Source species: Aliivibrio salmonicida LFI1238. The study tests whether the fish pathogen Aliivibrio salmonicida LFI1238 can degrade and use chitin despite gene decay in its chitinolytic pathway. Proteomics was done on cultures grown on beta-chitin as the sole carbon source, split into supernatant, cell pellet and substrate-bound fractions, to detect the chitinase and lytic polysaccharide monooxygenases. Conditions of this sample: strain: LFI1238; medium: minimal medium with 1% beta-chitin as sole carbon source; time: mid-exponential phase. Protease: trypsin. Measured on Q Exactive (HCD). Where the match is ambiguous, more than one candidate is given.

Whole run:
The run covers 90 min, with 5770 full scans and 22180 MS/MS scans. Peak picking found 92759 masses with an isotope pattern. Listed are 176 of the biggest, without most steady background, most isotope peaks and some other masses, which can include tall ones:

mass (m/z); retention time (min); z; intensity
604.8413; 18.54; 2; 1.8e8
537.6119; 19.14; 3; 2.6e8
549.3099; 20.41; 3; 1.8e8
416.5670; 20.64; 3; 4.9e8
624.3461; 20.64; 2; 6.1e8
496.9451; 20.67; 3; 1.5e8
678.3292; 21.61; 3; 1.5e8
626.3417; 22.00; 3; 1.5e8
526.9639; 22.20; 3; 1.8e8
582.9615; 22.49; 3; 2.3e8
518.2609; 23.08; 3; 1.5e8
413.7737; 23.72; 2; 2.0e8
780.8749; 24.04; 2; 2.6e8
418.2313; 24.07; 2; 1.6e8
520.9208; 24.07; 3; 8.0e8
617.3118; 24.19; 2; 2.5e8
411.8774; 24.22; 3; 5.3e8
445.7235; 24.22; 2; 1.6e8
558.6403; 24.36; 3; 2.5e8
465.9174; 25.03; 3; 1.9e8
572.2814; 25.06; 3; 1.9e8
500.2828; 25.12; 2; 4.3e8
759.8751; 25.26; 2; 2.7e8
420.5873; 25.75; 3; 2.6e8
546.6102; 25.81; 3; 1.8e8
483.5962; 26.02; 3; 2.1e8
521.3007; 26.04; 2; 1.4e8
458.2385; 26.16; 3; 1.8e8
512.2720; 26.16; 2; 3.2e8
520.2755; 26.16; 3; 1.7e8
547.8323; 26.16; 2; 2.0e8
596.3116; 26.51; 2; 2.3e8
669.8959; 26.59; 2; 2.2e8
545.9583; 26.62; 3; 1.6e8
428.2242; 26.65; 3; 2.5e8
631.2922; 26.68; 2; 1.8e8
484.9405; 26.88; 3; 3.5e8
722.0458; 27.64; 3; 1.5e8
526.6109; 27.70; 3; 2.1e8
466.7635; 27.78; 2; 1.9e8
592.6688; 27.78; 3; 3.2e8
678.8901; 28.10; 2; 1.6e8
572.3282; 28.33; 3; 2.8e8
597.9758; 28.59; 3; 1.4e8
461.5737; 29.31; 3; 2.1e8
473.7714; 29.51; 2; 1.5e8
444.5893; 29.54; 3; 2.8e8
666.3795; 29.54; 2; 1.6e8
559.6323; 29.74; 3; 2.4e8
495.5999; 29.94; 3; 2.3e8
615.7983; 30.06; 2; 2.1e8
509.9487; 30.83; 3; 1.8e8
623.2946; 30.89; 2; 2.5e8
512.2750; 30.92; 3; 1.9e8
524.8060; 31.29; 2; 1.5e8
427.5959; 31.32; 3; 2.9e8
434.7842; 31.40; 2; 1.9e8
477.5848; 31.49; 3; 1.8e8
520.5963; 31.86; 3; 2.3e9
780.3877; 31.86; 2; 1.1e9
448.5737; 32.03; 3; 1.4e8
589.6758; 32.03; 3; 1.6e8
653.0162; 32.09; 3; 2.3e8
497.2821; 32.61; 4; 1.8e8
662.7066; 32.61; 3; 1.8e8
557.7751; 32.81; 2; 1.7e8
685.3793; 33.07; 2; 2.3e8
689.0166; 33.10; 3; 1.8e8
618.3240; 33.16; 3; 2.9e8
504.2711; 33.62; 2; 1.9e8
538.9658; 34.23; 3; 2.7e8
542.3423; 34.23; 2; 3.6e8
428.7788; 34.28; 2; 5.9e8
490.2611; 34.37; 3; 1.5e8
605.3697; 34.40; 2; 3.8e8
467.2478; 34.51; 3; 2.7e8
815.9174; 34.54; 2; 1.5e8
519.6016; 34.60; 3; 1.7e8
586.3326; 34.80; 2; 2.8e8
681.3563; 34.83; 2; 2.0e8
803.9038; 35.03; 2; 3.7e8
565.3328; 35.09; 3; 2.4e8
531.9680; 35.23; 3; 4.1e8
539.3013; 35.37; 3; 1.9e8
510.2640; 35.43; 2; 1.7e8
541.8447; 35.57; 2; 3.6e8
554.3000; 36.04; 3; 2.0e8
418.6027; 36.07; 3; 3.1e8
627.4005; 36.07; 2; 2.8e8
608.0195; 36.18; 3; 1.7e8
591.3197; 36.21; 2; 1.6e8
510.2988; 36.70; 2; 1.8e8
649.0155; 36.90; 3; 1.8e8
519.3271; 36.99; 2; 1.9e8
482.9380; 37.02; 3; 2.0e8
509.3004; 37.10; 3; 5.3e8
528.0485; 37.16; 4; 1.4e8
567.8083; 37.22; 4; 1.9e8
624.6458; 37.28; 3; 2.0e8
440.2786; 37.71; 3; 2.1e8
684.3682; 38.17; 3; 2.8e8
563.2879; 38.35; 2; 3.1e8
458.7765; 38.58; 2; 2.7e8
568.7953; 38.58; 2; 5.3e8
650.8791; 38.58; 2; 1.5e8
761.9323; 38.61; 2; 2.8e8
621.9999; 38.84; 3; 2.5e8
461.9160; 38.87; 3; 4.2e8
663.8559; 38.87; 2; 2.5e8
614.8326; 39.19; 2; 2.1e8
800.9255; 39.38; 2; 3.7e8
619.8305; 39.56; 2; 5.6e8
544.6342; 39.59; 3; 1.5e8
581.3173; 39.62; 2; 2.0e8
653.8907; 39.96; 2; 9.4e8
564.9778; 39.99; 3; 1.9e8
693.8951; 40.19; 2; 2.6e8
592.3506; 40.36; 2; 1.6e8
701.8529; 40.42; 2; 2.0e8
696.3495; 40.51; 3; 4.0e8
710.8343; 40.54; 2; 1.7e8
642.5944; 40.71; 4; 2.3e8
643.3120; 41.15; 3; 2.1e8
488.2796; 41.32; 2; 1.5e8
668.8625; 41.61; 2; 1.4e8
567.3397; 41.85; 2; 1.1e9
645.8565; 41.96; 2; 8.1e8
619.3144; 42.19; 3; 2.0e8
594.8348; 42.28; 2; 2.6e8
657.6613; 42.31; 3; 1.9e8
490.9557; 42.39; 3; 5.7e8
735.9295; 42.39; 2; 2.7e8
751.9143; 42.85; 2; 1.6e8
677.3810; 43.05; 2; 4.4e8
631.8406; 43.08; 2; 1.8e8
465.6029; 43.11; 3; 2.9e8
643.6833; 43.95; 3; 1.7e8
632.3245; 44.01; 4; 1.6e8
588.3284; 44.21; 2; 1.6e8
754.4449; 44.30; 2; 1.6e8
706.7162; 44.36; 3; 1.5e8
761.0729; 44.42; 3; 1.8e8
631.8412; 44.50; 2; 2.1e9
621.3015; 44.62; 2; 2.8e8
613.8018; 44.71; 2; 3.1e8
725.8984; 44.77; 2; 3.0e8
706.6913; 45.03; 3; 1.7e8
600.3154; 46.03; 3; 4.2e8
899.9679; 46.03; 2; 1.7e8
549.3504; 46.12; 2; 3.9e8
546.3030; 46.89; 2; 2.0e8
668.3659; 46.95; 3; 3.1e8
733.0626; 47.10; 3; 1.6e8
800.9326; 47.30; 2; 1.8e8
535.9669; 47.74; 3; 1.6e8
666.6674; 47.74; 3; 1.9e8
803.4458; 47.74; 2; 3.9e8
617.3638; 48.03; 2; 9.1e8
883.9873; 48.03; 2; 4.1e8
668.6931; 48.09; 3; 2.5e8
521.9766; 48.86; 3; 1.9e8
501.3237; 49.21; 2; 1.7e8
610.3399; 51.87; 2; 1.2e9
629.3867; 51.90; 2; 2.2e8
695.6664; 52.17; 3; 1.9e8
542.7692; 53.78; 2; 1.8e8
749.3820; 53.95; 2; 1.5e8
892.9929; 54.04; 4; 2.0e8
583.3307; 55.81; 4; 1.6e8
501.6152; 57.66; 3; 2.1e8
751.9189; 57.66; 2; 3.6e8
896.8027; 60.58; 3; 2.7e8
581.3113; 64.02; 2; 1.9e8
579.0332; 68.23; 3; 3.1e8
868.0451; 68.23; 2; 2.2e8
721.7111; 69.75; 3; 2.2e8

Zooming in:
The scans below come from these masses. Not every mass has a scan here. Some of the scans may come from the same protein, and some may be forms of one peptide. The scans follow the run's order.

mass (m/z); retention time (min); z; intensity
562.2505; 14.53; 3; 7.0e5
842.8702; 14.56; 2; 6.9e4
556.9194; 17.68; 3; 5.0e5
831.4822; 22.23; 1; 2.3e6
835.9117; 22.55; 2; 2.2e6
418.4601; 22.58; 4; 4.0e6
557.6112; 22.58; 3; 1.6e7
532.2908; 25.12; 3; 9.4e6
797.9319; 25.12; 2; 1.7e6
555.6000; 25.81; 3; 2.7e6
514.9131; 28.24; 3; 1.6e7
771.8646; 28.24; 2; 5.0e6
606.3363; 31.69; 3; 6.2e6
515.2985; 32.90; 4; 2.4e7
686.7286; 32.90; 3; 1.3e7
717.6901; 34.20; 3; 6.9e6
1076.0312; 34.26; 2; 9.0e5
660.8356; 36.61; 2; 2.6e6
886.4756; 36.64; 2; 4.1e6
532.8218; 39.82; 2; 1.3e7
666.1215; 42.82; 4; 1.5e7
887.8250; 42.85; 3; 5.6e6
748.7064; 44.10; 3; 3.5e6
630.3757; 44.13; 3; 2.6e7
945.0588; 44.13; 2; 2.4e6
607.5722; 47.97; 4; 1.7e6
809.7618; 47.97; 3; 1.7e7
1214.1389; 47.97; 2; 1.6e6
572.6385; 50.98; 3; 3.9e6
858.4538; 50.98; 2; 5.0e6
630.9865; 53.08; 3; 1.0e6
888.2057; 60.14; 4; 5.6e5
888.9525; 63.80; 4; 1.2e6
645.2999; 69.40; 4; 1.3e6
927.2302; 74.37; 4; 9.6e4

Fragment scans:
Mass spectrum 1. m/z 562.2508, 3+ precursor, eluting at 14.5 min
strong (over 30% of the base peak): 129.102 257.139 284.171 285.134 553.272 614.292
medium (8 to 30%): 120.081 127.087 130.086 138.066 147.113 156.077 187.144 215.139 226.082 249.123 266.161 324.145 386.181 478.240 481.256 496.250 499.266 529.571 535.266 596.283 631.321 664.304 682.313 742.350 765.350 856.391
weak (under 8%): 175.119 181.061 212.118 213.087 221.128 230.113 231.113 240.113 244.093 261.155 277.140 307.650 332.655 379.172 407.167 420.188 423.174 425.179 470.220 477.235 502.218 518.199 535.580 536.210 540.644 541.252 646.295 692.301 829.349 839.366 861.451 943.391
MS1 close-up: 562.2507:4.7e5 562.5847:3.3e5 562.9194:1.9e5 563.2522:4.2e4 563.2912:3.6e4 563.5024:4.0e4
Ion assignments: 120.081 is immonium F, 129.102 is y1-18, 130.086 is y1-17, 147.113 is y1, 187.144 is int(TL-28), 213.087 is int(PD), 215.139 is int(TL), 221.128 is int(FT-28), 231.113 is int(FT-18), 240.113 is y4-17^2+, 244.093 is int(DQ), 249.123 is int(FT), 257.139 is a2, 266.161 is y2-18, 277.140 is y5^2+, 284.171 is y2, 285.134 is b2, 307.650 is b5^2+, 332.655 is y6-18^2+, 386.181 is b3, 407.167 is int(GPDH), 420.188 is b7-17^2+, 477.235 is int(FTLD), 478.240 is y4-18, 481.256 is b4-18, 496.250 is y4, 499.266 is b4, 502.218 is b8^2+, 535.266 is y5-18, 553.272 is y5, 596.283 is b5-18, 614.292 is b5, 664.304 is y6-18, 682.313 is y6, 692.301 is y12-17^2+, 742.350 is b6, 765.350 is y7-64, 829.349 is y7, 839.366 is b7-17, 856.391 is b7, 943.391 is y8
Candidate peptides:
  HFTLDQNM(+15.99)EGPDHK (near certain, 99%)

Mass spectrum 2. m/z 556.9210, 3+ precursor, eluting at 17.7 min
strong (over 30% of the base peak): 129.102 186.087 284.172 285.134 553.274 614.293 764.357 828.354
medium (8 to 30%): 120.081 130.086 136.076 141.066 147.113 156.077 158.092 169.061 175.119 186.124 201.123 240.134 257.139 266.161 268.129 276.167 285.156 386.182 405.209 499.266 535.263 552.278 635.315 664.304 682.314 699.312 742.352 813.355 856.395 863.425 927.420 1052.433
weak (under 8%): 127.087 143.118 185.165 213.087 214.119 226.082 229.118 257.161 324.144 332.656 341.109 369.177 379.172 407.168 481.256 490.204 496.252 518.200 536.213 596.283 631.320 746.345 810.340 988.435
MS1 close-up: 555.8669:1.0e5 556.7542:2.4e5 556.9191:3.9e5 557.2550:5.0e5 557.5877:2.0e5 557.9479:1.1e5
Against scan 1, this peptide measures about 15.99 Da lighter. Recurring here: scan 1's b5, b6, b7, y1, y2, y4, y5 and y6. Moved by the same mass: that scan's y7 to 813.355.
Ion assignments: 120.081 is immonium F, 129.102 is y1-18, 130.086 is y1-17, 147.113 is y1, 257.139 is a2, 266.161 is y2-18, 284.172 is y2, 285.134 is b2, 332.656 is y6-18^2+, 386.182 is b3, 407.168 is int(GPDH), 481.256 is b4-18, 496.252 is y4, 499.266 is b4, 535.263 is y5-18, 553.274 is y5, 596.283 is b5-18, 614.293 is b5, 664.304 is y6-18, 682.314 is y6, 742.352 is b6, 813.355 is y7, 856.395 is b7
Candidate peptides:
  HFTLDQNMEGPDHK (near certain, 99%)

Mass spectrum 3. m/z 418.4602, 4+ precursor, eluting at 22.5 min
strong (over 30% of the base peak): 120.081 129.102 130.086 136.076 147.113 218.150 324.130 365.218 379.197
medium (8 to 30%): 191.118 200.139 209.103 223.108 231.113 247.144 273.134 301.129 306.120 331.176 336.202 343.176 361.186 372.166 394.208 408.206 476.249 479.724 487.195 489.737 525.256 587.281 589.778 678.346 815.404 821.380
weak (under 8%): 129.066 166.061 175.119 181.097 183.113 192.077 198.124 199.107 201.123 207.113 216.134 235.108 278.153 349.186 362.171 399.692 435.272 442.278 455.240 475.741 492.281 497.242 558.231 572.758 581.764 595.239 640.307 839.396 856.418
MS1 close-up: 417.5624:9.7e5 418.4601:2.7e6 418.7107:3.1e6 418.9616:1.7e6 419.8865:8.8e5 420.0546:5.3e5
Ion assignments: 120.081 is immonium F, 129.102 is y1-18, 130.086 is y1-17, 136.076 is immonium Y, 147.113 is y1, 181.097 is b3-18^2+, 183.113 is y3^2+, 198.124 is b2-18, 199.107 is b2-17, 200.139 is y2-18, 201.123 is y2-17, 207.113 is int(YA-28), 209.103 is int(AH), 216.134 is b2, 218.150 is y2, 235.108 is int(YA), 247.144 is y4^2+, 273.134 is int(HY-28), 301.129 is int(HY), 324.130 is int(DAH), 361.186 is b3-18, 362.171 is b3-17, 365.218 is y3, 372.166 is int(AHY), 379.197 is b3, 399.692 is b7-17^2+, 408.206 is b7^2+, 476.249 is y4-17, 487.195 is int(DAHY), 489.737 is b8^2+, 492.281 is b4, 497.242 is y8^2+, 525.256 is b9^2+, 581.764 is y10-17^2+, 589.778 is b10^2+, 678.346 is b6, 815.404 is b7, 839.396 is y7-17, 856.418 is y7
Candidate peptides:
  KSYLDAHYAEQFAK (near certain, 99%)

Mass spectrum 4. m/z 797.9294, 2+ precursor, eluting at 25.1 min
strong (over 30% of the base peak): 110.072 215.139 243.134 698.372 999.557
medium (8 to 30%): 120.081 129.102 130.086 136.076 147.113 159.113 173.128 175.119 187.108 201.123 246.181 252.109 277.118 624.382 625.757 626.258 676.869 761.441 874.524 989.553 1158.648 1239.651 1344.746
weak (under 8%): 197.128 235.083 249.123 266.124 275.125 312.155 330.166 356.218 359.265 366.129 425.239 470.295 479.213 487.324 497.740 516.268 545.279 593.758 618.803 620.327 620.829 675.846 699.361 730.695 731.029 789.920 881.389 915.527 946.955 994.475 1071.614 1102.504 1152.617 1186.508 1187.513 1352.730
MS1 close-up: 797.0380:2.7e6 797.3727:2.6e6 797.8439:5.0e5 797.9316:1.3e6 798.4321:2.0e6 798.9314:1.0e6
Ion assignments: 110.072 is immonium H, 129.102 is y1-18, 130.086 is y1-17, 136.076 is immonium Y, 147.113 is y1, 173.128 is int(LS-28), 201.123 is int(LS), 215.139 is a2, 243.134 is b2, 246.181 is y2, 266.124 is int(HQ), 275.125 is int(HH), 312.155 is int(ELS-18), 330.166 is int(ELS), 356.218 is b3, 359.265 is y3, 366.129 is int(SYD), 425.239 is b4-18, 470.295 is y4-17, 479.213 is int(LSYD), 487.324 is y4, 516.268 is int(IHHQ), 618.803 is b10^2+, 620.327 is y10^2+, 620.829 is y10^2+ isotope, 624.382 is y5, 676.869 is y11^2+, 761.441 is y6, 874.524 is y7, 989.553 is y8, 1152.617 is y9, 1239.651 is y10, 1352.730 is y11
Candidate peptides:
  LELSYDIHHQLVK (very likely, 90%)

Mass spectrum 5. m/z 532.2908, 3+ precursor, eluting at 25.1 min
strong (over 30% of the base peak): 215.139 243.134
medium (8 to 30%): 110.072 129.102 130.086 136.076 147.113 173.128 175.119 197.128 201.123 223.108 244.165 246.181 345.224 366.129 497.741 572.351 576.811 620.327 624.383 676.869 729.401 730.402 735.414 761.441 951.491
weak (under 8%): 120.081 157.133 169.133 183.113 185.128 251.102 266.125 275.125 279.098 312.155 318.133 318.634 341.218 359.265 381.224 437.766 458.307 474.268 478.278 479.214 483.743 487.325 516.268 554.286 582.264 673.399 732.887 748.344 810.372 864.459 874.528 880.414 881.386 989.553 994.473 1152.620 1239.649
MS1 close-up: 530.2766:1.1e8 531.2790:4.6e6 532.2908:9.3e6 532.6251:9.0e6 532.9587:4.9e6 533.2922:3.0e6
The same neutral mass as scan 4, at another charge and at about the same time. Shared peaks include that scan's y5, y6, y7, y8, y9, y10, y10^2+ and y11^2+.
Ion assignments: 110.072 is immonium H, 129.102 is y1-18, 130.086 is y1-17, 136.076 is immonium Y, 147.113 is y1, 215.139 is a2, 223.108 is int(SY-28), 243.134 is b2, 244.165 is y4^2+, 246.181 is y2, 251.102 is int(SY), 266.125 is int(HQ), 275.125 is int(HH), 279.098 is int(YD), 341.218 is int(QLV), 359.265 is y3, 366.129 is int(SYD), 381.224 is y6^2+, 437.766 is y7^2+, 478.278 is int(HQLV), 479.214 is int(LSYD), 487.325 is y4, 516.268 is int(IHHQ), 576.811 is y9^2+, 620.327 is y10^2+, 624.383 is y5, 676.869 is y11^2+, 761.441 is y6, 874.528 is y7, 989.553 is y8, 1152.620 is y9, 1239.649 is y10
Candidate peptides:
  LELSYDIHHQLVK (near certain, 99%)
Likely co-fragmented peptide: LSEYGVQLR/2 at m/z 532.79, with 175.119 is y1, 201.123 is b2, 572.351 is y5, 735.414 is y6, 864.459 is y7, 951.491 is y8

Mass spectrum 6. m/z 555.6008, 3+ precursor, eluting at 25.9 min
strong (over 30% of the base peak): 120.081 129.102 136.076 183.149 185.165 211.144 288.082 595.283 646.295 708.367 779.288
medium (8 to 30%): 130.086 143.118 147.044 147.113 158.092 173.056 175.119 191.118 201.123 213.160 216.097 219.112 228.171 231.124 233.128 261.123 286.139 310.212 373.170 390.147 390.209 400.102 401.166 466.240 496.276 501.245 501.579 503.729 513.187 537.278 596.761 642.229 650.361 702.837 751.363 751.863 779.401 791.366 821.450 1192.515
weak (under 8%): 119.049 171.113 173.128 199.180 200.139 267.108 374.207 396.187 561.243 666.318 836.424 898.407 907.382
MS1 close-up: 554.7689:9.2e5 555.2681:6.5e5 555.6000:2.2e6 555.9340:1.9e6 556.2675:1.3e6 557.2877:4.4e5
Ion assignments: no assignments
Candidate peptides: unidentified

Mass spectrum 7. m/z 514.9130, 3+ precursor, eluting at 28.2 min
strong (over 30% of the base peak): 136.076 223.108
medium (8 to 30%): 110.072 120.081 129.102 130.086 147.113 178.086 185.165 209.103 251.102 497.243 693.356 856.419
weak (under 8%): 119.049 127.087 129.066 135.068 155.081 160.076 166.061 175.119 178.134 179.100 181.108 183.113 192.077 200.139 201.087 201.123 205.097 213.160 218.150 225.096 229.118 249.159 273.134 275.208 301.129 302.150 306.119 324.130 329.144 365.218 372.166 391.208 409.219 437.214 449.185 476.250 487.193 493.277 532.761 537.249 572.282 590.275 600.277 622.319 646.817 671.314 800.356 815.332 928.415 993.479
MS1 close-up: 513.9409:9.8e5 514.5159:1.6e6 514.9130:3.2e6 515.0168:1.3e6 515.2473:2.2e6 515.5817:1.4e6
Compared with scan 3, this peptide measures about 128.09 Da lighter. Shared peaks include scan 3's y1, y2, y3, y3^2+, y7 and y8^2+. Shifted by that mass: that scan's b3 to 251.102 (b2 here).
Ion assignments: 110.072 is immonium H, 120.081 is immonium F, 129.102 is y1-18, 130.086 is y1-17, 136.076 is immonium Y, 147.113 is y1, 181.108 is int(AH-28), 183.113 is y3^2+, 200.139 is y2-18, 201.087 is int(AE), 201.123 is y2-17, 209.103 is int(AH), 218.150 is y2, 223.108 is a2, 229.118 is int(LD), 251.102 is b2, 273.134 is int(HY-28), 301.129 is int(HY), 324.130 is int(DAH), 329.144 is int(AEQ), 365.218 is y3, 372.166 is int(AHY), 437.214 is int(LDAH), 476.250 is y4-17, 487.193 is int(DAHY), 493.277 is y4, 497.243 is y8^2+, 532.761 is y9^2+, 590.275 is y10^2+, 622.319 is y5, 646.817 is y11^2+, 693.356 is y6, 856.419 is y7, 993.479 is y8
Candidate peptides:
  SYLDAHYAEQFAK (near certain, 99%)

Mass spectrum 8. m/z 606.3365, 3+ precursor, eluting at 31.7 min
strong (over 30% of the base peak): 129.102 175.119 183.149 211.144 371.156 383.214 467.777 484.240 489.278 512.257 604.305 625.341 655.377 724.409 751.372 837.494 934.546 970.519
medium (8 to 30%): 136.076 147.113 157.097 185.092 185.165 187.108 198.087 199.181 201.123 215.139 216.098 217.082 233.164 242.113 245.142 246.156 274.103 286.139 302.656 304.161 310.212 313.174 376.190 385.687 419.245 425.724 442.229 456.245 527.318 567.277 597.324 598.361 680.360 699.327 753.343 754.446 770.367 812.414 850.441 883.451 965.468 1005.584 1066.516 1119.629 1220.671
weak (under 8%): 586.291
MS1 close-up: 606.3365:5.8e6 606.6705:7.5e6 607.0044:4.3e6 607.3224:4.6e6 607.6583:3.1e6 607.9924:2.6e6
Ion assignments: 157.097 is int(PS-28), 175.119 is y1, 183.149 is a2, 185.092 is int(PS), 198.087 is int(TN-18), 211.144 is b2, 215.139 is int(IT), 216.098 is int(TN), 242.113 is int(PSG), 246.156 is y2, 274.103 is int(SGE), 310.212 is int(PLV), 313.174 is y5^2+, 371.156 is int(PSGE), 383.214 is y3, 456.245 is a5, 467.777 is y8^2+, 484.240 is b5, 512.257 is y4, 597.324 is b6, 625.341 is y5, 680.360 is b7-18, 724.409 is y6, 812.414 is b8, 837.494 is y7, 883.451 is b9, 934.546 is y8, 1005.584 is y9, 1119.629 is y10, 1220.671 is y11
Candidate peptides:
  IPSGEITNAPLVLEHAR (very likely, 95%)

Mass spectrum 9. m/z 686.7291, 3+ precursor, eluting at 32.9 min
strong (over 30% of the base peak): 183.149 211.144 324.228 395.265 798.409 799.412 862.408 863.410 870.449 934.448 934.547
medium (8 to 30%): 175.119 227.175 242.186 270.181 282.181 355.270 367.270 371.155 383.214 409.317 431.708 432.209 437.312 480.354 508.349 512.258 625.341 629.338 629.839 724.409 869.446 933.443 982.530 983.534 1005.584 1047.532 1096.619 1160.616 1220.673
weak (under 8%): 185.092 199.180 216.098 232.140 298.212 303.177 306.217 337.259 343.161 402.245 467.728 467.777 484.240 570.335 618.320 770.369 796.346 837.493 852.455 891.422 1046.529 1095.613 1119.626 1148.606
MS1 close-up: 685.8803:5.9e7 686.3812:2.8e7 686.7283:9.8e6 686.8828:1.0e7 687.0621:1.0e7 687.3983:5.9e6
Against scan 8, this peptide measures about 241.18 Da heavier. Shared peaks include scan 8's y5, y6, y7, y8, y8^2+, y9, y10 and y11.
Ion assignments: 175.119 is y1, 242.186 is b2, 270.181 is b5^2+, 337.259 is b3-18, 355.270 is b3, 383.214 is y3, 467.777 is y8^2+, 512.258 is y4, 625.341 is y5, 724.409 is y6, 837.493 is y7, 852.455 is y16^2+, 934.547 is y8, 1005.584 is y9, 1119.626 is y10, 1220.673 is y11
Candidate peptides:
  LKIPSGEITNAPLVLEHAR (near certain, 99%)
Likely co-fragmented peptide: LPLLAPM(+15.99)SEVAGR/2 at m/z 685.38, with 211.144 is b2, 232.140 is y2, 303.177 is y3, 324.228 is b3, 402.245 is y4, 437.312 is b4, 508.349 is b5, 618.320 is y6, 862.408 is y8, 933.443 is y9, 1046.529 is y10

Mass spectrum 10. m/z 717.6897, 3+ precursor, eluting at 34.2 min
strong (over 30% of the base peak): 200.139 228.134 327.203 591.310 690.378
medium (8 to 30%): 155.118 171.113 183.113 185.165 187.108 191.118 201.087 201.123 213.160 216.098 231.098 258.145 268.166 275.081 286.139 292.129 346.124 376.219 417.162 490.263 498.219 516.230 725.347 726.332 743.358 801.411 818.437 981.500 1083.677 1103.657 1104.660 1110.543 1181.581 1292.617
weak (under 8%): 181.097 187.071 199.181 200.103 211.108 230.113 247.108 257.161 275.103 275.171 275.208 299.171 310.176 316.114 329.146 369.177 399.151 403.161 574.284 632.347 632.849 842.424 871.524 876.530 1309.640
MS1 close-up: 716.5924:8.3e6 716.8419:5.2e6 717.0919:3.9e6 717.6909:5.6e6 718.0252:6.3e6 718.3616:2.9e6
Ion assignments: 171.113 is int(AV), 183.113 is int(VT-18), 185.165 is int(LV-28), 187.071 is int(DA), 200.103 is int(QA), 200.139 is a2, 201.087 is int(AE), 201.123 is int(VT), 211.108 is b2-17, 213.160 is int(LV), 216.098 is int(TN), 228.134 is b2, 230.113 is int(TQ), 231.098 is int(TE), 257.161 is y2-18, 258.145 is y2-17, 275.171 is y2, 286.139 is int(DAV), 292.129 is int(YQ), 299.171 is int(AVQ), 310.176 is b3-17, 316.114 is int(EDA), 327.203 is b3, 329.146 is int(QAE), 346.124 is int(TED), 376.219 is y3, 417.162 is int(TEDA), 490.263 is y4, 574.284 is y5-17, 591.310 is y5, 690.378 is y6, 725.347 is b7-18, 726.332 is b7-17, 743.358 is b7, 801.411 is y7-17, 818.437 is y7, 842.424 is b8, 981.500 is y8, 1110.543 is y9, 1181.581 is y10, 1292.617 is y11-17, 1309.640 is y11
Candidate peptides:
  NLVTEDAVQAEYQVTNTQK (near certain, 99%)

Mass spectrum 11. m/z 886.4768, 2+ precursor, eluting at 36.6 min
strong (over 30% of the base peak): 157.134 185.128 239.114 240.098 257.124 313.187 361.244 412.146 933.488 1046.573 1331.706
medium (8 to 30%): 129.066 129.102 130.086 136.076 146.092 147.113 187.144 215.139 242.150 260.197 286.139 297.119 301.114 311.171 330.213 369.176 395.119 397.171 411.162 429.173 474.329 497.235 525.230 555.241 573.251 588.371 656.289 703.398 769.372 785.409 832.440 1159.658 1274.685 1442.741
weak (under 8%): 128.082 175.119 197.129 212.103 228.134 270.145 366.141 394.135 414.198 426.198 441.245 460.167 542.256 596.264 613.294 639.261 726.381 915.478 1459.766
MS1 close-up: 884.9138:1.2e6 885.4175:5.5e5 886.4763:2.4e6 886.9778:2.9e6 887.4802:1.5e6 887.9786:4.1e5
Ion assignments: 129.102 is y1-18, 130.086 is y1-17, 147.113 is y1, 157.134 is a2, 185.128 is b2, 187.144 is int(IT-28), 197.129 is int(IT-18), 215.139 is int(IT), 228.134 is int(NL), 242.150 is int(IQ), 257.124 is int(QQ), 260.197 is y2, 286.139 is int(GDL), 301.114 is int(QGD), 313.187 is b3, 361.244 is y3, 414.198 is int(QGDL), 429.173 is int(QQGD), 441.245 is b4, 460.167 is int(TEDN), 474.329 is y4, 588.371 is y5, 596.264 is b6-17, 613.294 is b6, 703.398 is y6, 726.381 is b7, 785.409 is y14-18^2+, 832.440 is y7, 915.478 is y8-18, 933.488 is y8, 1046.573 is y9, 1159.658 is y10, 1274.685 is y11, 1331.706 is y12, 1442.741 is y13-17, 1459.766 is y13
Candidate peptides:
  AIQQGDLITEDNLTIK (near certain, 99%)

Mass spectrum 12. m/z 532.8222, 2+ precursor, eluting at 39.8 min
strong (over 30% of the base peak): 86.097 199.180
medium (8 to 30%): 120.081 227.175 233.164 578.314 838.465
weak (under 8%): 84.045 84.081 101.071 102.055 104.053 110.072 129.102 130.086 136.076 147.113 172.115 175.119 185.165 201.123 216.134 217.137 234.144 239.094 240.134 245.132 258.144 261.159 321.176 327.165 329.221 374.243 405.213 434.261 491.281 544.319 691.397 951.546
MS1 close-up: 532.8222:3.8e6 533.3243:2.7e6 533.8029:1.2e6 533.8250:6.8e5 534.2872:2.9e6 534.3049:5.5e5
Ion assignments: 84.081 is immonium K-17, 86.097 is immonium L/I, 120.081 is immonium F, 129.102 is y1-18, 130.086 is y1-17, 147.113 is y1, 199.180 is a2, 201.123 is int(IS), 216.134 is y2-18, 227.175 is b2, 233.164 is int(LF-28), 234.144 is y2, 240.134 is int(ISG-18), 258.144 is int(ISG), 261.159 is int(LF), 321.176 is y3, 374.243 is b3, 405.213 is int(FISG), 434.261 is y4, 491.281 is y5, 578.314 is y6, 691.397 is y7, 838.465 is y8, 951.546 is y9
Candidate peptides:
  ILFISGLSSK (near certain, 99%)

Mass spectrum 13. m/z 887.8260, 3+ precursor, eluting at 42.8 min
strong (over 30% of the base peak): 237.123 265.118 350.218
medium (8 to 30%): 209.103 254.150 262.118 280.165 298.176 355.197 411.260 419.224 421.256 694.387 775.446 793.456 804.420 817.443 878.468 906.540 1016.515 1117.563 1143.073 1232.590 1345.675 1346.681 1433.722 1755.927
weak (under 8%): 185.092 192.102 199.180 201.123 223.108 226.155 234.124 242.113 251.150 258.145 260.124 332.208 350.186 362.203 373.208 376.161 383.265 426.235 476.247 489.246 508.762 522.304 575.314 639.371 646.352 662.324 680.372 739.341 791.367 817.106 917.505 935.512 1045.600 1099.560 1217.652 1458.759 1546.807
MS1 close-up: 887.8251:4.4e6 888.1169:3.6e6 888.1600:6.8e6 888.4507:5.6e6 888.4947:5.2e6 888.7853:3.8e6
Ion assignments: 242.113 is int(TGT-18), 258.145 is y2-17, 260.124 is int(TGT), 280.165 is int(IPS-18), 298.176 is int(IPS), 332.208 is b3-18, 350.218 is b3, 355.197 is int(PKE), 362.203 is y3, 373.208 is int(TGTL), 411.260 is int(LIPS), 421.256 is b4, 476.247 is y4, 508.762 is y8^2+, 522.304 is b5, 639.371 is int(PSLLID), 662.324 is y5, 680.372 is b7, 775.446 is b8-18, 791.367 is y6, 793.456 is b8, 817.106 is y22^3+, 817.443 is y22^3+ isotope, 878.468 is y15^2+, 906.540 is b9, 1016.515 is y8, 1099.560 is y9-18, 1117.563 is y9, 1232.590 is y10, 1345.675 is y11, 1346.681 is y11 isotope, 1458.759 is y12, 1755.927 is y15
Candidate peptides:
  VLHATGTLIPSLLIDTPKEWNSQK (near certain, 99%)
Likely co-fragmented peptide: TYISYNFNLISEGDKLGTAGVSNAK/3 at m/z 888.12, with 265.118 is b2, 419.224 is y4, 575.314 is y6, 646.352 is y7, 804.420 is y9, 917.505 is y10, 1045.600 is y11, 1217.652 is y13, 1433.722 is y15, 1546.807 is y16

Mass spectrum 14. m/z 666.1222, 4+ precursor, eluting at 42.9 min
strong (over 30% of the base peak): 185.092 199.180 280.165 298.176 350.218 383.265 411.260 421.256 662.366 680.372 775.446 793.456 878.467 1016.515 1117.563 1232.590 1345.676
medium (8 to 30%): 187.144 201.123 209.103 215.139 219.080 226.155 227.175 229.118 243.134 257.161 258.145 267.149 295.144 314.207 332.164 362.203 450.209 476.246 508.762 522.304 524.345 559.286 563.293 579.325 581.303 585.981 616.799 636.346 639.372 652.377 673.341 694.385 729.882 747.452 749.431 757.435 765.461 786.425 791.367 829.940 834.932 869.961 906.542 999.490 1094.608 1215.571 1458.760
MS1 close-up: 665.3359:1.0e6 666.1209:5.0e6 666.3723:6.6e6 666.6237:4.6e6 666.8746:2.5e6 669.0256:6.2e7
Same neutral mass as scan 13, at another charge and at about the same time. The peaks in common include scan 13's y6, y8, y8^2+, y9, y10, y11, y12 and y15^2+.
Ion assignments: 185.092 is int(PS), 187.144 is int(TL-28), 199.180 is int(LI-28), 201.123 is int(SL), 209.103 is int(HA), 215.139 is int(TL), 226.155 is int(PK), 227.175 is int(LI), 229.118 is int(ID), 257.161 is y2-18, 258.145 is y2-17, 280.165 is int(IPS-18), 298.176 is int(IPS), 314.207 is int(SLL), 350.218 is b3, 362.203 is y3, 411.260 is int(LIPS), 421.256 is b4, 476.246 is y4, 508.762 is y8^2+, 522.304 is b5, 524.345 is int(PSLLI), 559.286 is y9^2+, 579.325 is b6, 585.981 is y15^3+, 616.799 is y10^2+, 639.372 is int(PSLLID), 652.377 is a7, 662.366 is b7-18, 673.341 is y11^2+, 680.372 is b7, 729.882 is y12^2+, 765.461 is a8, 775.446 is b8-18, 786.425 is y13^2+, 791.367 is y6, 793.456 is b8, 829.940 is y14^2+, 869.961 is y15-17^2+, 878.467 is y15^2+, 906.542 is b9, 999.490 is y8-17, 1016.515 is y8, 1117.563 is y9, 1215.571 is y10-17, 1232.590 is y10, 1345.676 is y11, 1458.760 is y12
Candidate peptides:
  VLHATGTLIPSLLIDTPKEWNSQK (near certain, 99%)

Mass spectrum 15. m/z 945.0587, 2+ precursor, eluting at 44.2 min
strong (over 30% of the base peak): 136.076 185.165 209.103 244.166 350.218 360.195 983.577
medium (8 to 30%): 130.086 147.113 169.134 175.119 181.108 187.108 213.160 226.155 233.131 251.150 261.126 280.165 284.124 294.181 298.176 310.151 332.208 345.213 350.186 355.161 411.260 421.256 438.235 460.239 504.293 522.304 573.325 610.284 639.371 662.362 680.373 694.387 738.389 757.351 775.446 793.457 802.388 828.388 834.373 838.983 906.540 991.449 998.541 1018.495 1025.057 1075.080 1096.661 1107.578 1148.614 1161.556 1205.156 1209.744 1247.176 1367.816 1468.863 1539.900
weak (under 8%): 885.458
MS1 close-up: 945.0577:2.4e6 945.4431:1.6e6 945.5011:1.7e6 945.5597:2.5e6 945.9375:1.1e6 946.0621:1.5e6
Against scan 13, the neutral mass is about 772.35 Da lighter. The peaks in common include that scan's b3, b4, b5, b7, b8 and b9. Moved by the same mass: scan 13's y8 to 244.166 (y2 here), y9 to 345.213 (y3 here), y10 to 460.239 (y4 here), y11 to 573.325 (y5 here), y15 to 983.577 (y9 here).
Ion assignments: 130.086 is y1-17, 147.113 is y1, 181.108 is int(HA-28), 185.165 is a2, 209.103 is int(HA), 213.160 is b2, 226.155 is y2-18, 244.166 is y2, 251.150 is int(LH), 280.165 is int(IPS-18), 298.176 is int(IPS), 310.151 is int(HAT), 332.208 is b3-18, 345.213 is y3, 350.218 is b3, 411.260 is int(LIPS), 421.256 is b4, 460.239 is y4, 504.293 is b5-18, 522.304 is b5, 573.325 is y5, 639.371 is int(PSLLID), 662.362 is b7-18, 680.373 is b7, 775.446 is b8-18, 793.457 is b8, 838.983 is y16^2+, 906.540 is b9, 983.577 is y9, 1096.661 is y10, 1209.744 is y11, 1367.816 is y13, 1468.863 is y14, 1539.900 is y15
Candidate peptides:
  VLHATGTLIPSLLIDTPK (near certain, 99%)
Likely co-fragmented peptide: FADRTENLAGTEYKDNGQDGYALSGIYAFGDSGFK/4 at m/z 945.19, with 294.181 is y2, 438.235 is y4, 610.284 is y6, 757.351 is y7, 828.388 is y8, 834.373 is b7, 991.449 is y9, 1018.495 is b9, 1161.556 is y11

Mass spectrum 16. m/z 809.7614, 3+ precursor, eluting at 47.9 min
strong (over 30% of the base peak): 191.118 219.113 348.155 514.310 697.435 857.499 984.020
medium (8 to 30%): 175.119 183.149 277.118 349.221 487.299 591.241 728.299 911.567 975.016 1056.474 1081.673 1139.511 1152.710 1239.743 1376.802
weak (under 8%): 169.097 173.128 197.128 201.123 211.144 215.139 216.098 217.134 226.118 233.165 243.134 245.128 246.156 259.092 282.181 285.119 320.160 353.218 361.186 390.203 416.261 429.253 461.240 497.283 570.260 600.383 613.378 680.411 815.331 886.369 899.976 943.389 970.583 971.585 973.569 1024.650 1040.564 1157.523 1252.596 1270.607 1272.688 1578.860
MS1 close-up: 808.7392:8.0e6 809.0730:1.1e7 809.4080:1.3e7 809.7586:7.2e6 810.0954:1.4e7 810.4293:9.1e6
Ion assignments: 169.097 is int(PA), 175.119 is y1, 183.149 is int(LP-28), 191.118 is a2, 197.128 is int(IT-18), 211.144 is int(LP), 215.139 is int(IT), 216.098 is int(SAG), 219.113 is b2, 226.118 is int(PAG), 243.134 is int(EL), 246.156 is y2, 277.118 is int(FE), 282.181 is int(LPA), 320.160 is a3, 348.155 is b3, 349.221 is y7^2+, 353.218 is int(PIAA), 390.203 is int(FEL), 416.261 is y4, 461.240 is b4, 487.299 is y5, 591.241 is int(PAGYSD), 600.383 is y6, 680.411 is y7-17, 697.435 is y7, 899.976 is y18^2+, 911.567 is y9, 975.016 is y20-18^2+, 984.020 is y20^2+, 1024.650 is y10, 1040.564 is y21^2+, 1081.673 is y11, 1152.710 is y12, 1239.743 is y13, 1376.802 is y14, 1578.860 is y16
Candidate peptides:
  AFELPAGYSDHSAGITIPIAAVAR (near certain, 99%)

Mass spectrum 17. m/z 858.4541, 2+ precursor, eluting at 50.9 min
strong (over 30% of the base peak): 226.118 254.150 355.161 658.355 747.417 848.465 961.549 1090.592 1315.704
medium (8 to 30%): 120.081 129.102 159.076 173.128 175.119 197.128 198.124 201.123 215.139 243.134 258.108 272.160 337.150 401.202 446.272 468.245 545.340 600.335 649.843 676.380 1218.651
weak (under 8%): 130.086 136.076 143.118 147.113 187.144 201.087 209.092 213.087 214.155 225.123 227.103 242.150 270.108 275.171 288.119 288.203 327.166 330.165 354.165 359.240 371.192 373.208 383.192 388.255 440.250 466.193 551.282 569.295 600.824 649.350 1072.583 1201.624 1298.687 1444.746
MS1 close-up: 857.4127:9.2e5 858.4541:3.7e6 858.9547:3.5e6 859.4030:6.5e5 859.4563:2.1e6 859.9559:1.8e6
Ion assignments: 159.076 is b2, 173.128 is int(SL-28), 175.119 is y1, 187.144 is int(LT-28), 197.128 is int(LT-18), 198.124 is int(PQ-28), 201.123 is int(SL), 209.092 is int(EP-18), 215.139 is int(LT), 225.123 is int(LE-18), 226.118 is int(PQ), 227.103 is int(EP), 243.134 is int(LE), 254.150 is b3-18, 258.108 is int(QE), 272.160 is b3, 288.203 is y2, 330.165 is int(SLE), 337.150 is int(EPQ-18), 355.161 is int(EPQ), 359.240 is y3, 371.192 is int(QEL), 373.208 is a4, 383.192 is b4-18, 401.202 is b4, 446.272 is y4, 468.245 is int(LEPQ), 545.340 is y5, 569.295 is int(PQELT), 600.824 is y11-18^2+, 649.350 is y12-18^2+, 649.843 is y12-17^2+, 658.355 is y12^2+, 676.380 is y6, 747.417 is y7, 848.465 is y8, 961.549 is y9, 1072.583 is y10-18, 1090.592 is y10, 1201.624 is y11-17, 1218.651 is y11, 1298.687 is y12-17, 1315.704 is y12, 1444.746 is y13
Candidate peptides:
  ASLEPQELTAMVSAIR (near certain, 99%)

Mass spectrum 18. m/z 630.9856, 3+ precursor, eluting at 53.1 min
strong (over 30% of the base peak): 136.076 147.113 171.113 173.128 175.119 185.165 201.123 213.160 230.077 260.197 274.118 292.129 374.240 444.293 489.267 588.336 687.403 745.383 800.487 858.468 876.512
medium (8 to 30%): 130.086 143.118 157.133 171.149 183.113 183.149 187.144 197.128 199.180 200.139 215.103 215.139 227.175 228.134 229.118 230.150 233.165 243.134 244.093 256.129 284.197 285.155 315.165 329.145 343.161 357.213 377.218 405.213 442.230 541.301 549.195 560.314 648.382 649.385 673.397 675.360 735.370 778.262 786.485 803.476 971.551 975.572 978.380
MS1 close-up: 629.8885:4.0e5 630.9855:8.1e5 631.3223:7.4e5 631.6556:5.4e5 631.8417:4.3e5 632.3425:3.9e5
Ion assignments: no assignments
Candidate peptides: unidentified

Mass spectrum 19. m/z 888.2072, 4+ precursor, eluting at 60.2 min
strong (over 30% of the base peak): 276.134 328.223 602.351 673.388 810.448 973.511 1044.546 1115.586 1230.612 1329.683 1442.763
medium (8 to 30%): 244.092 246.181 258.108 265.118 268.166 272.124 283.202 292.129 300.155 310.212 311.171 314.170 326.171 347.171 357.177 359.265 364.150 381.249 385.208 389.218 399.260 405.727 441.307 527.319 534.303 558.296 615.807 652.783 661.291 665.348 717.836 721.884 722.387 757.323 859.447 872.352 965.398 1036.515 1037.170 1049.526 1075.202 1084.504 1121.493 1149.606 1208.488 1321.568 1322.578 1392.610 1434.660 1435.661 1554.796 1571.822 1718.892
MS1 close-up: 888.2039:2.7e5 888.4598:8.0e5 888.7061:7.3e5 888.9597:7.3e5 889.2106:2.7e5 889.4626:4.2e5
Ion assignments: 244.092 is int(EN), 246.181 is y2, 258.108 is int(EAG), 272.124 is int(AEA), 276.134 is int(FQ), 300.155 is int(ADI), 310.212 is b3-18, 314.170 is int(IAE), 328.223 is b3, 347.171 is int(AFQ), 357.177 is int(ENL), 359.265 is y3, 385.208 is int(IAEA), 389.218 is int(FQL), 405.727 is y8^2+, 441.307 is b4, 527.319 is y5-18, 558.296 is y11^2+, 602.351 is y6, 615.807 is y12^2+, 665.348 is y13^2+, 673.388 is y7, 721.884 is y14^2+, 722.387 is y14^2+ isotope, 810.448 is y8, 859.447 is y16^2+, 973.511 is y9, 1037.170 is y30^3+, 1044.546 is y10, 1115.586 is y11, 1230.612 is y12, 1329.683 is y13, 1442.763 is y14
Candidate peptides:
  TLIIAEAGVNHNGDENLAFQLVDAAYHAGADIVK (very likely, 90%)

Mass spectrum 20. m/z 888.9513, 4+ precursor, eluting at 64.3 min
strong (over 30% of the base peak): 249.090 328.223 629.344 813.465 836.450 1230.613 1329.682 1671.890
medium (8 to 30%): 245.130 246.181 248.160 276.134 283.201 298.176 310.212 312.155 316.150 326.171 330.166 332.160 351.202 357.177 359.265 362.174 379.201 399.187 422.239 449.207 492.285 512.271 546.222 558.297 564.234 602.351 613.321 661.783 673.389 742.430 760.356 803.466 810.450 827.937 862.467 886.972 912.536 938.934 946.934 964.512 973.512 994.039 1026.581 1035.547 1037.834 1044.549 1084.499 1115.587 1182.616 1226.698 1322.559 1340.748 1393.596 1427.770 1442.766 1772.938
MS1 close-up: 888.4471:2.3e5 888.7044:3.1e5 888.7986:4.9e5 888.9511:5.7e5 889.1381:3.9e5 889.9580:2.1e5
Ion assignments: 246.181 is y2, 310.212 is b3-18, 328.223 is b3, 357.177 is int(ENL), 359.265 is y3, 558.297 is y11^2+, 602.351 is y6, 673.389 is y7, 810.450 is y8, 973.512 is y9, 1044.549 is y10, 1115.587 is y11, 1230.613 is y12, 1329.682 is y13, 1442.766 is y14
Candidate peptides:
  TLIIAEAGVNHN(+0.98)GDENLAFQLVDAAYHAGADIVK at M+2 (toss-up, 60%)
  TLIIAEAGVNHNGDEN(+0.98)LAFQLVDAAYHAGADIVK at M+2 (long shot, 10%)
  TLIIAEAGVN(+0.98)HNGDENLAFQLVDAAYHAGADIVK at M+2 (long shot, 10%)
  something unlisted (long shot, 20%)

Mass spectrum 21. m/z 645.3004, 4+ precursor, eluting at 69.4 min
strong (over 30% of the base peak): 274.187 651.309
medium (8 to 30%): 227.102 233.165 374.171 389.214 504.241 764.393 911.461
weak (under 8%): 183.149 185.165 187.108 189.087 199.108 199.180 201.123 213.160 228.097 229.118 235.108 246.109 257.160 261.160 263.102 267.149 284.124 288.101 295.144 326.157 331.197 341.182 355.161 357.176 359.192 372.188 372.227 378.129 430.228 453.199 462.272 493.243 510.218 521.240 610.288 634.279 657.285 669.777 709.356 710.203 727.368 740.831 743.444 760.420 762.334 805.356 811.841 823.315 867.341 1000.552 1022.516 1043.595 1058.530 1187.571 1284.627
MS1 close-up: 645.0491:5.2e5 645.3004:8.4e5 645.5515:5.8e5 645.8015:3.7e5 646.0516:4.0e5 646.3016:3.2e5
Ion assignments: no assignments
Candidate peptides: no peptide assigned

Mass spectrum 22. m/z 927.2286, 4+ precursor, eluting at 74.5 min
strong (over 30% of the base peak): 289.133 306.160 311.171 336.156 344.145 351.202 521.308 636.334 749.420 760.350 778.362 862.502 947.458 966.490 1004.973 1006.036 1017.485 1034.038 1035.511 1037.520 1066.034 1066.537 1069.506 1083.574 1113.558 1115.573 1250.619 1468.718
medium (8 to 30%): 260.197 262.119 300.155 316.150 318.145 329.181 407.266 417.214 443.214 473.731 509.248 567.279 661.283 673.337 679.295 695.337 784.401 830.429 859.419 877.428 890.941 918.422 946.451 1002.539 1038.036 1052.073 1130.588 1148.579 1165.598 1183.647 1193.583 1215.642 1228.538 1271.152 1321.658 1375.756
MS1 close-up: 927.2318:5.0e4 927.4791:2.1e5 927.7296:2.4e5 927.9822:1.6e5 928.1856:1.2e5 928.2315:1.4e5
Ion assignments: 260.197 is y2, 262.119 is int(GGF), 311.171 is int(IQS-18), 316.150 is int(TVD), 318.145 is b3-18, 329.181 is int(IQS), 336.156 is b3, 344.145 is int(VDE), 407.266 is y3, 417.214 is b4-18, 443.214 is int(VDEV), 521.308 is y5, 636.334 is y6, 661.283 is b6-18, 679.295 is b6, 749.420 is y7, 760.350 is b7-18, 778.362 is b7, 830.429 is y15^2+, 859.419 is b8-18, 862.502 is y8, 877.428 is b8, 946.451 is b9-18, 1017.485 is b10-18, 1034.038 is y20-64^2+, 1037.520 is y19^2+, 1066.034 is y20^2+, 1066.537 is y20^2+ isotope, 1083.574 is y21-64^2+, 1115.573 is y21^2+, 1148.579 is b11, 1215.642 is y23^2+, 1271.152 is y24-17^2+, 1375.756 is y13
Candidate peptides:
  YATVDEVVSAIQSLVGPM(+15.99)VAHM(+15.99)TGQNILLDGGFLK (near certain, 99%)

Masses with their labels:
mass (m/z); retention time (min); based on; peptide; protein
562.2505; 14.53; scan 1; HFTLDQNM(+15.99)EGPDHK; N-acetylneuraminic acid synthase (B6EPC6)
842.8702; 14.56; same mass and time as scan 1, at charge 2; HFTLDQNM(+15.99)EGPDHK; N-acetylneuraminic acid synthase (B6EPC6)
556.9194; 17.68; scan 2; HFTLDQNMEGPDHK; N-acetylneuraminic acid synthase (B6EPC6)
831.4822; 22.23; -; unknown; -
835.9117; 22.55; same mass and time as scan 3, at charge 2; KSYLDAHYAEQFAK; Outer membrane efflux protein (B6EQ11)
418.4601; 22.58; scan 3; KSYLDAHYAEQFAK; Outer membrane efflux protein (B6EQ11)
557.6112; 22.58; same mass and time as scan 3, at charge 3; KSYLDAHYAEQFAK; Outer membrane efflux protein (B6EQ11)
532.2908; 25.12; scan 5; LELSYDIHHQLVK; N-acetylneuraminic acid synthase (B6EPC6)
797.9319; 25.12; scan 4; LELSYDIHHQLVK; N-acetylneuraminic acid synthase (B6EPC6)
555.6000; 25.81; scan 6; unknown; -
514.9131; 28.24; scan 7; SYLDAHYAEQFAK; Outer membrane efflux protein (B6EQ11)
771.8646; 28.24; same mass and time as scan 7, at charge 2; SYLDAHYAEQFAK; Outer membrane efflux protein (B6EQ11)
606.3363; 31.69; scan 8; IPSGEITNAPLVLEHAR; N-acetylneuraminic acid synthase (B6EPC6)
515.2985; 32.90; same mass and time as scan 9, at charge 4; LKIPSGEITNAPLVLEHAR; N-acetylneuraminic acid synthase (B6EPC6)
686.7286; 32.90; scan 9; LKIPSGEITNAPLVLEHAR; N-acetylneuraminic acid synthase (B6EPC6)
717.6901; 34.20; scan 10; NLVTEDAVQAEYQVTNTQK; N-acetylneuraminic acid synthase (B6EPC6)
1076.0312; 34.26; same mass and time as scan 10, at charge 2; NLVTEDAVQAEYQVTNTQK; N-acetylneuraminic acid synthase (B6EPC6)
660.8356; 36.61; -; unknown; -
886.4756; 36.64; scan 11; AIQQGDLITEDNLTIK; N-acetylneuraminic acid synthase (B6EPC6)
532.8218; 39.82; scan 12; ILFISGLSSK; Short chain dehydrogenase (B6ET41)
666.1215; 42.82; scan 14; VLHATGTLIPSLLIDTPKEWNSQK; Outer membrane efflux protein (B6EQ11)
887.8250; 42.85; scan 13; VLHATGTLIPSLLIDTPKEWNSQK; Outer membrane efflux protein (B6EQ11)
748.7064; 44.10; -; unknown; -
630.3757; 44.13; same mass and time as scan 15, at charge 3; VLHATGTLIPSLLIDTPK; Outer membrane efflux protein (B6EQ11)
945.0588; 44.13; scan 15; VLHATGTLIPSLLIDTPK; Outer membrane efflux protein (B6EQ11)
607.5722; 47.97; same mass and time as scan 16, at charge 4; AFELPAGYSDHSAGITIPIAAVAR; N-acetylneuraminic acid synthase (B6EPC6)
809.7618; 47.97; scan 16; AFELPAGYSDHSAGITIPIAAVAR; N-acetylneuraminic acid synthase (B6EPC6)
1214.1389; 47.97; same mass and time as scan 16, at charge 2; AFELPAGYSDHSAGITIPIAAVAR; N-acetylneuraminic acid synthase (B6EPC6)
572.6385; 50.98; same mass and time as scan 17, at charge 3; ASLEPQELTAMVSAIR; N-acetylneuraminic acid synthase (B6EPC6)
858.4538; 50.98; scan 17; ASLEPQELTAMVSAIR; N-acetylneuraminic acid synthase (B6EPC6)
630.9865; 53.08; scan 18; unknown; -
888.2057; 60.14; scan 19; TLIIAEAGVNHNGDENLAFQLVDAAYHAGADIVK; N-acetylneuraminic acid synthase (B6EPC6)
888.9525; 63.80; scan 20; TLIIAEAGVNHN(+0.98)GDENLAFQLVDAAYHAGADIVK at M+2 (uncertain); N-acetylneuraminic acid synthase (B6EPC6)
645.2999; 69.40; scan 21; unknown; -
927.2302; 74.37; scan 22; YATVDEVVSAIQSLVGPM(+15.99)VAHM(+15.99)TGQNILLDGGFLK; Short chain dehydrogenase (B6ET41)

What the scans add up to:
- Scans 1, 2, 4, 5, 8, 9, 10, 11, 16, 17, 19 and 20: 9 peptides of N-acetylneuraminic acid synthase (VSAL_I0169, B6EPC6). These scans cover residues 2-35, 43-61, 72-84, 115-133, 218-241, 249-278 and 311-326 of its 357 residues.
- Scans 3, 7, 13, 14 and 15: 4 peptides of Outer membrane efflux protein (VSAL_II0019, B6EQ11). These scans cover residues 395-408 and 411-434 of its 440 residues.
- Scans 12 and 22: 2 peptides of Short chain dehydrogenase (VSAL_p840_70, B6ET41). These scans cover residues 126-135 and 213-247 of its 249 residues.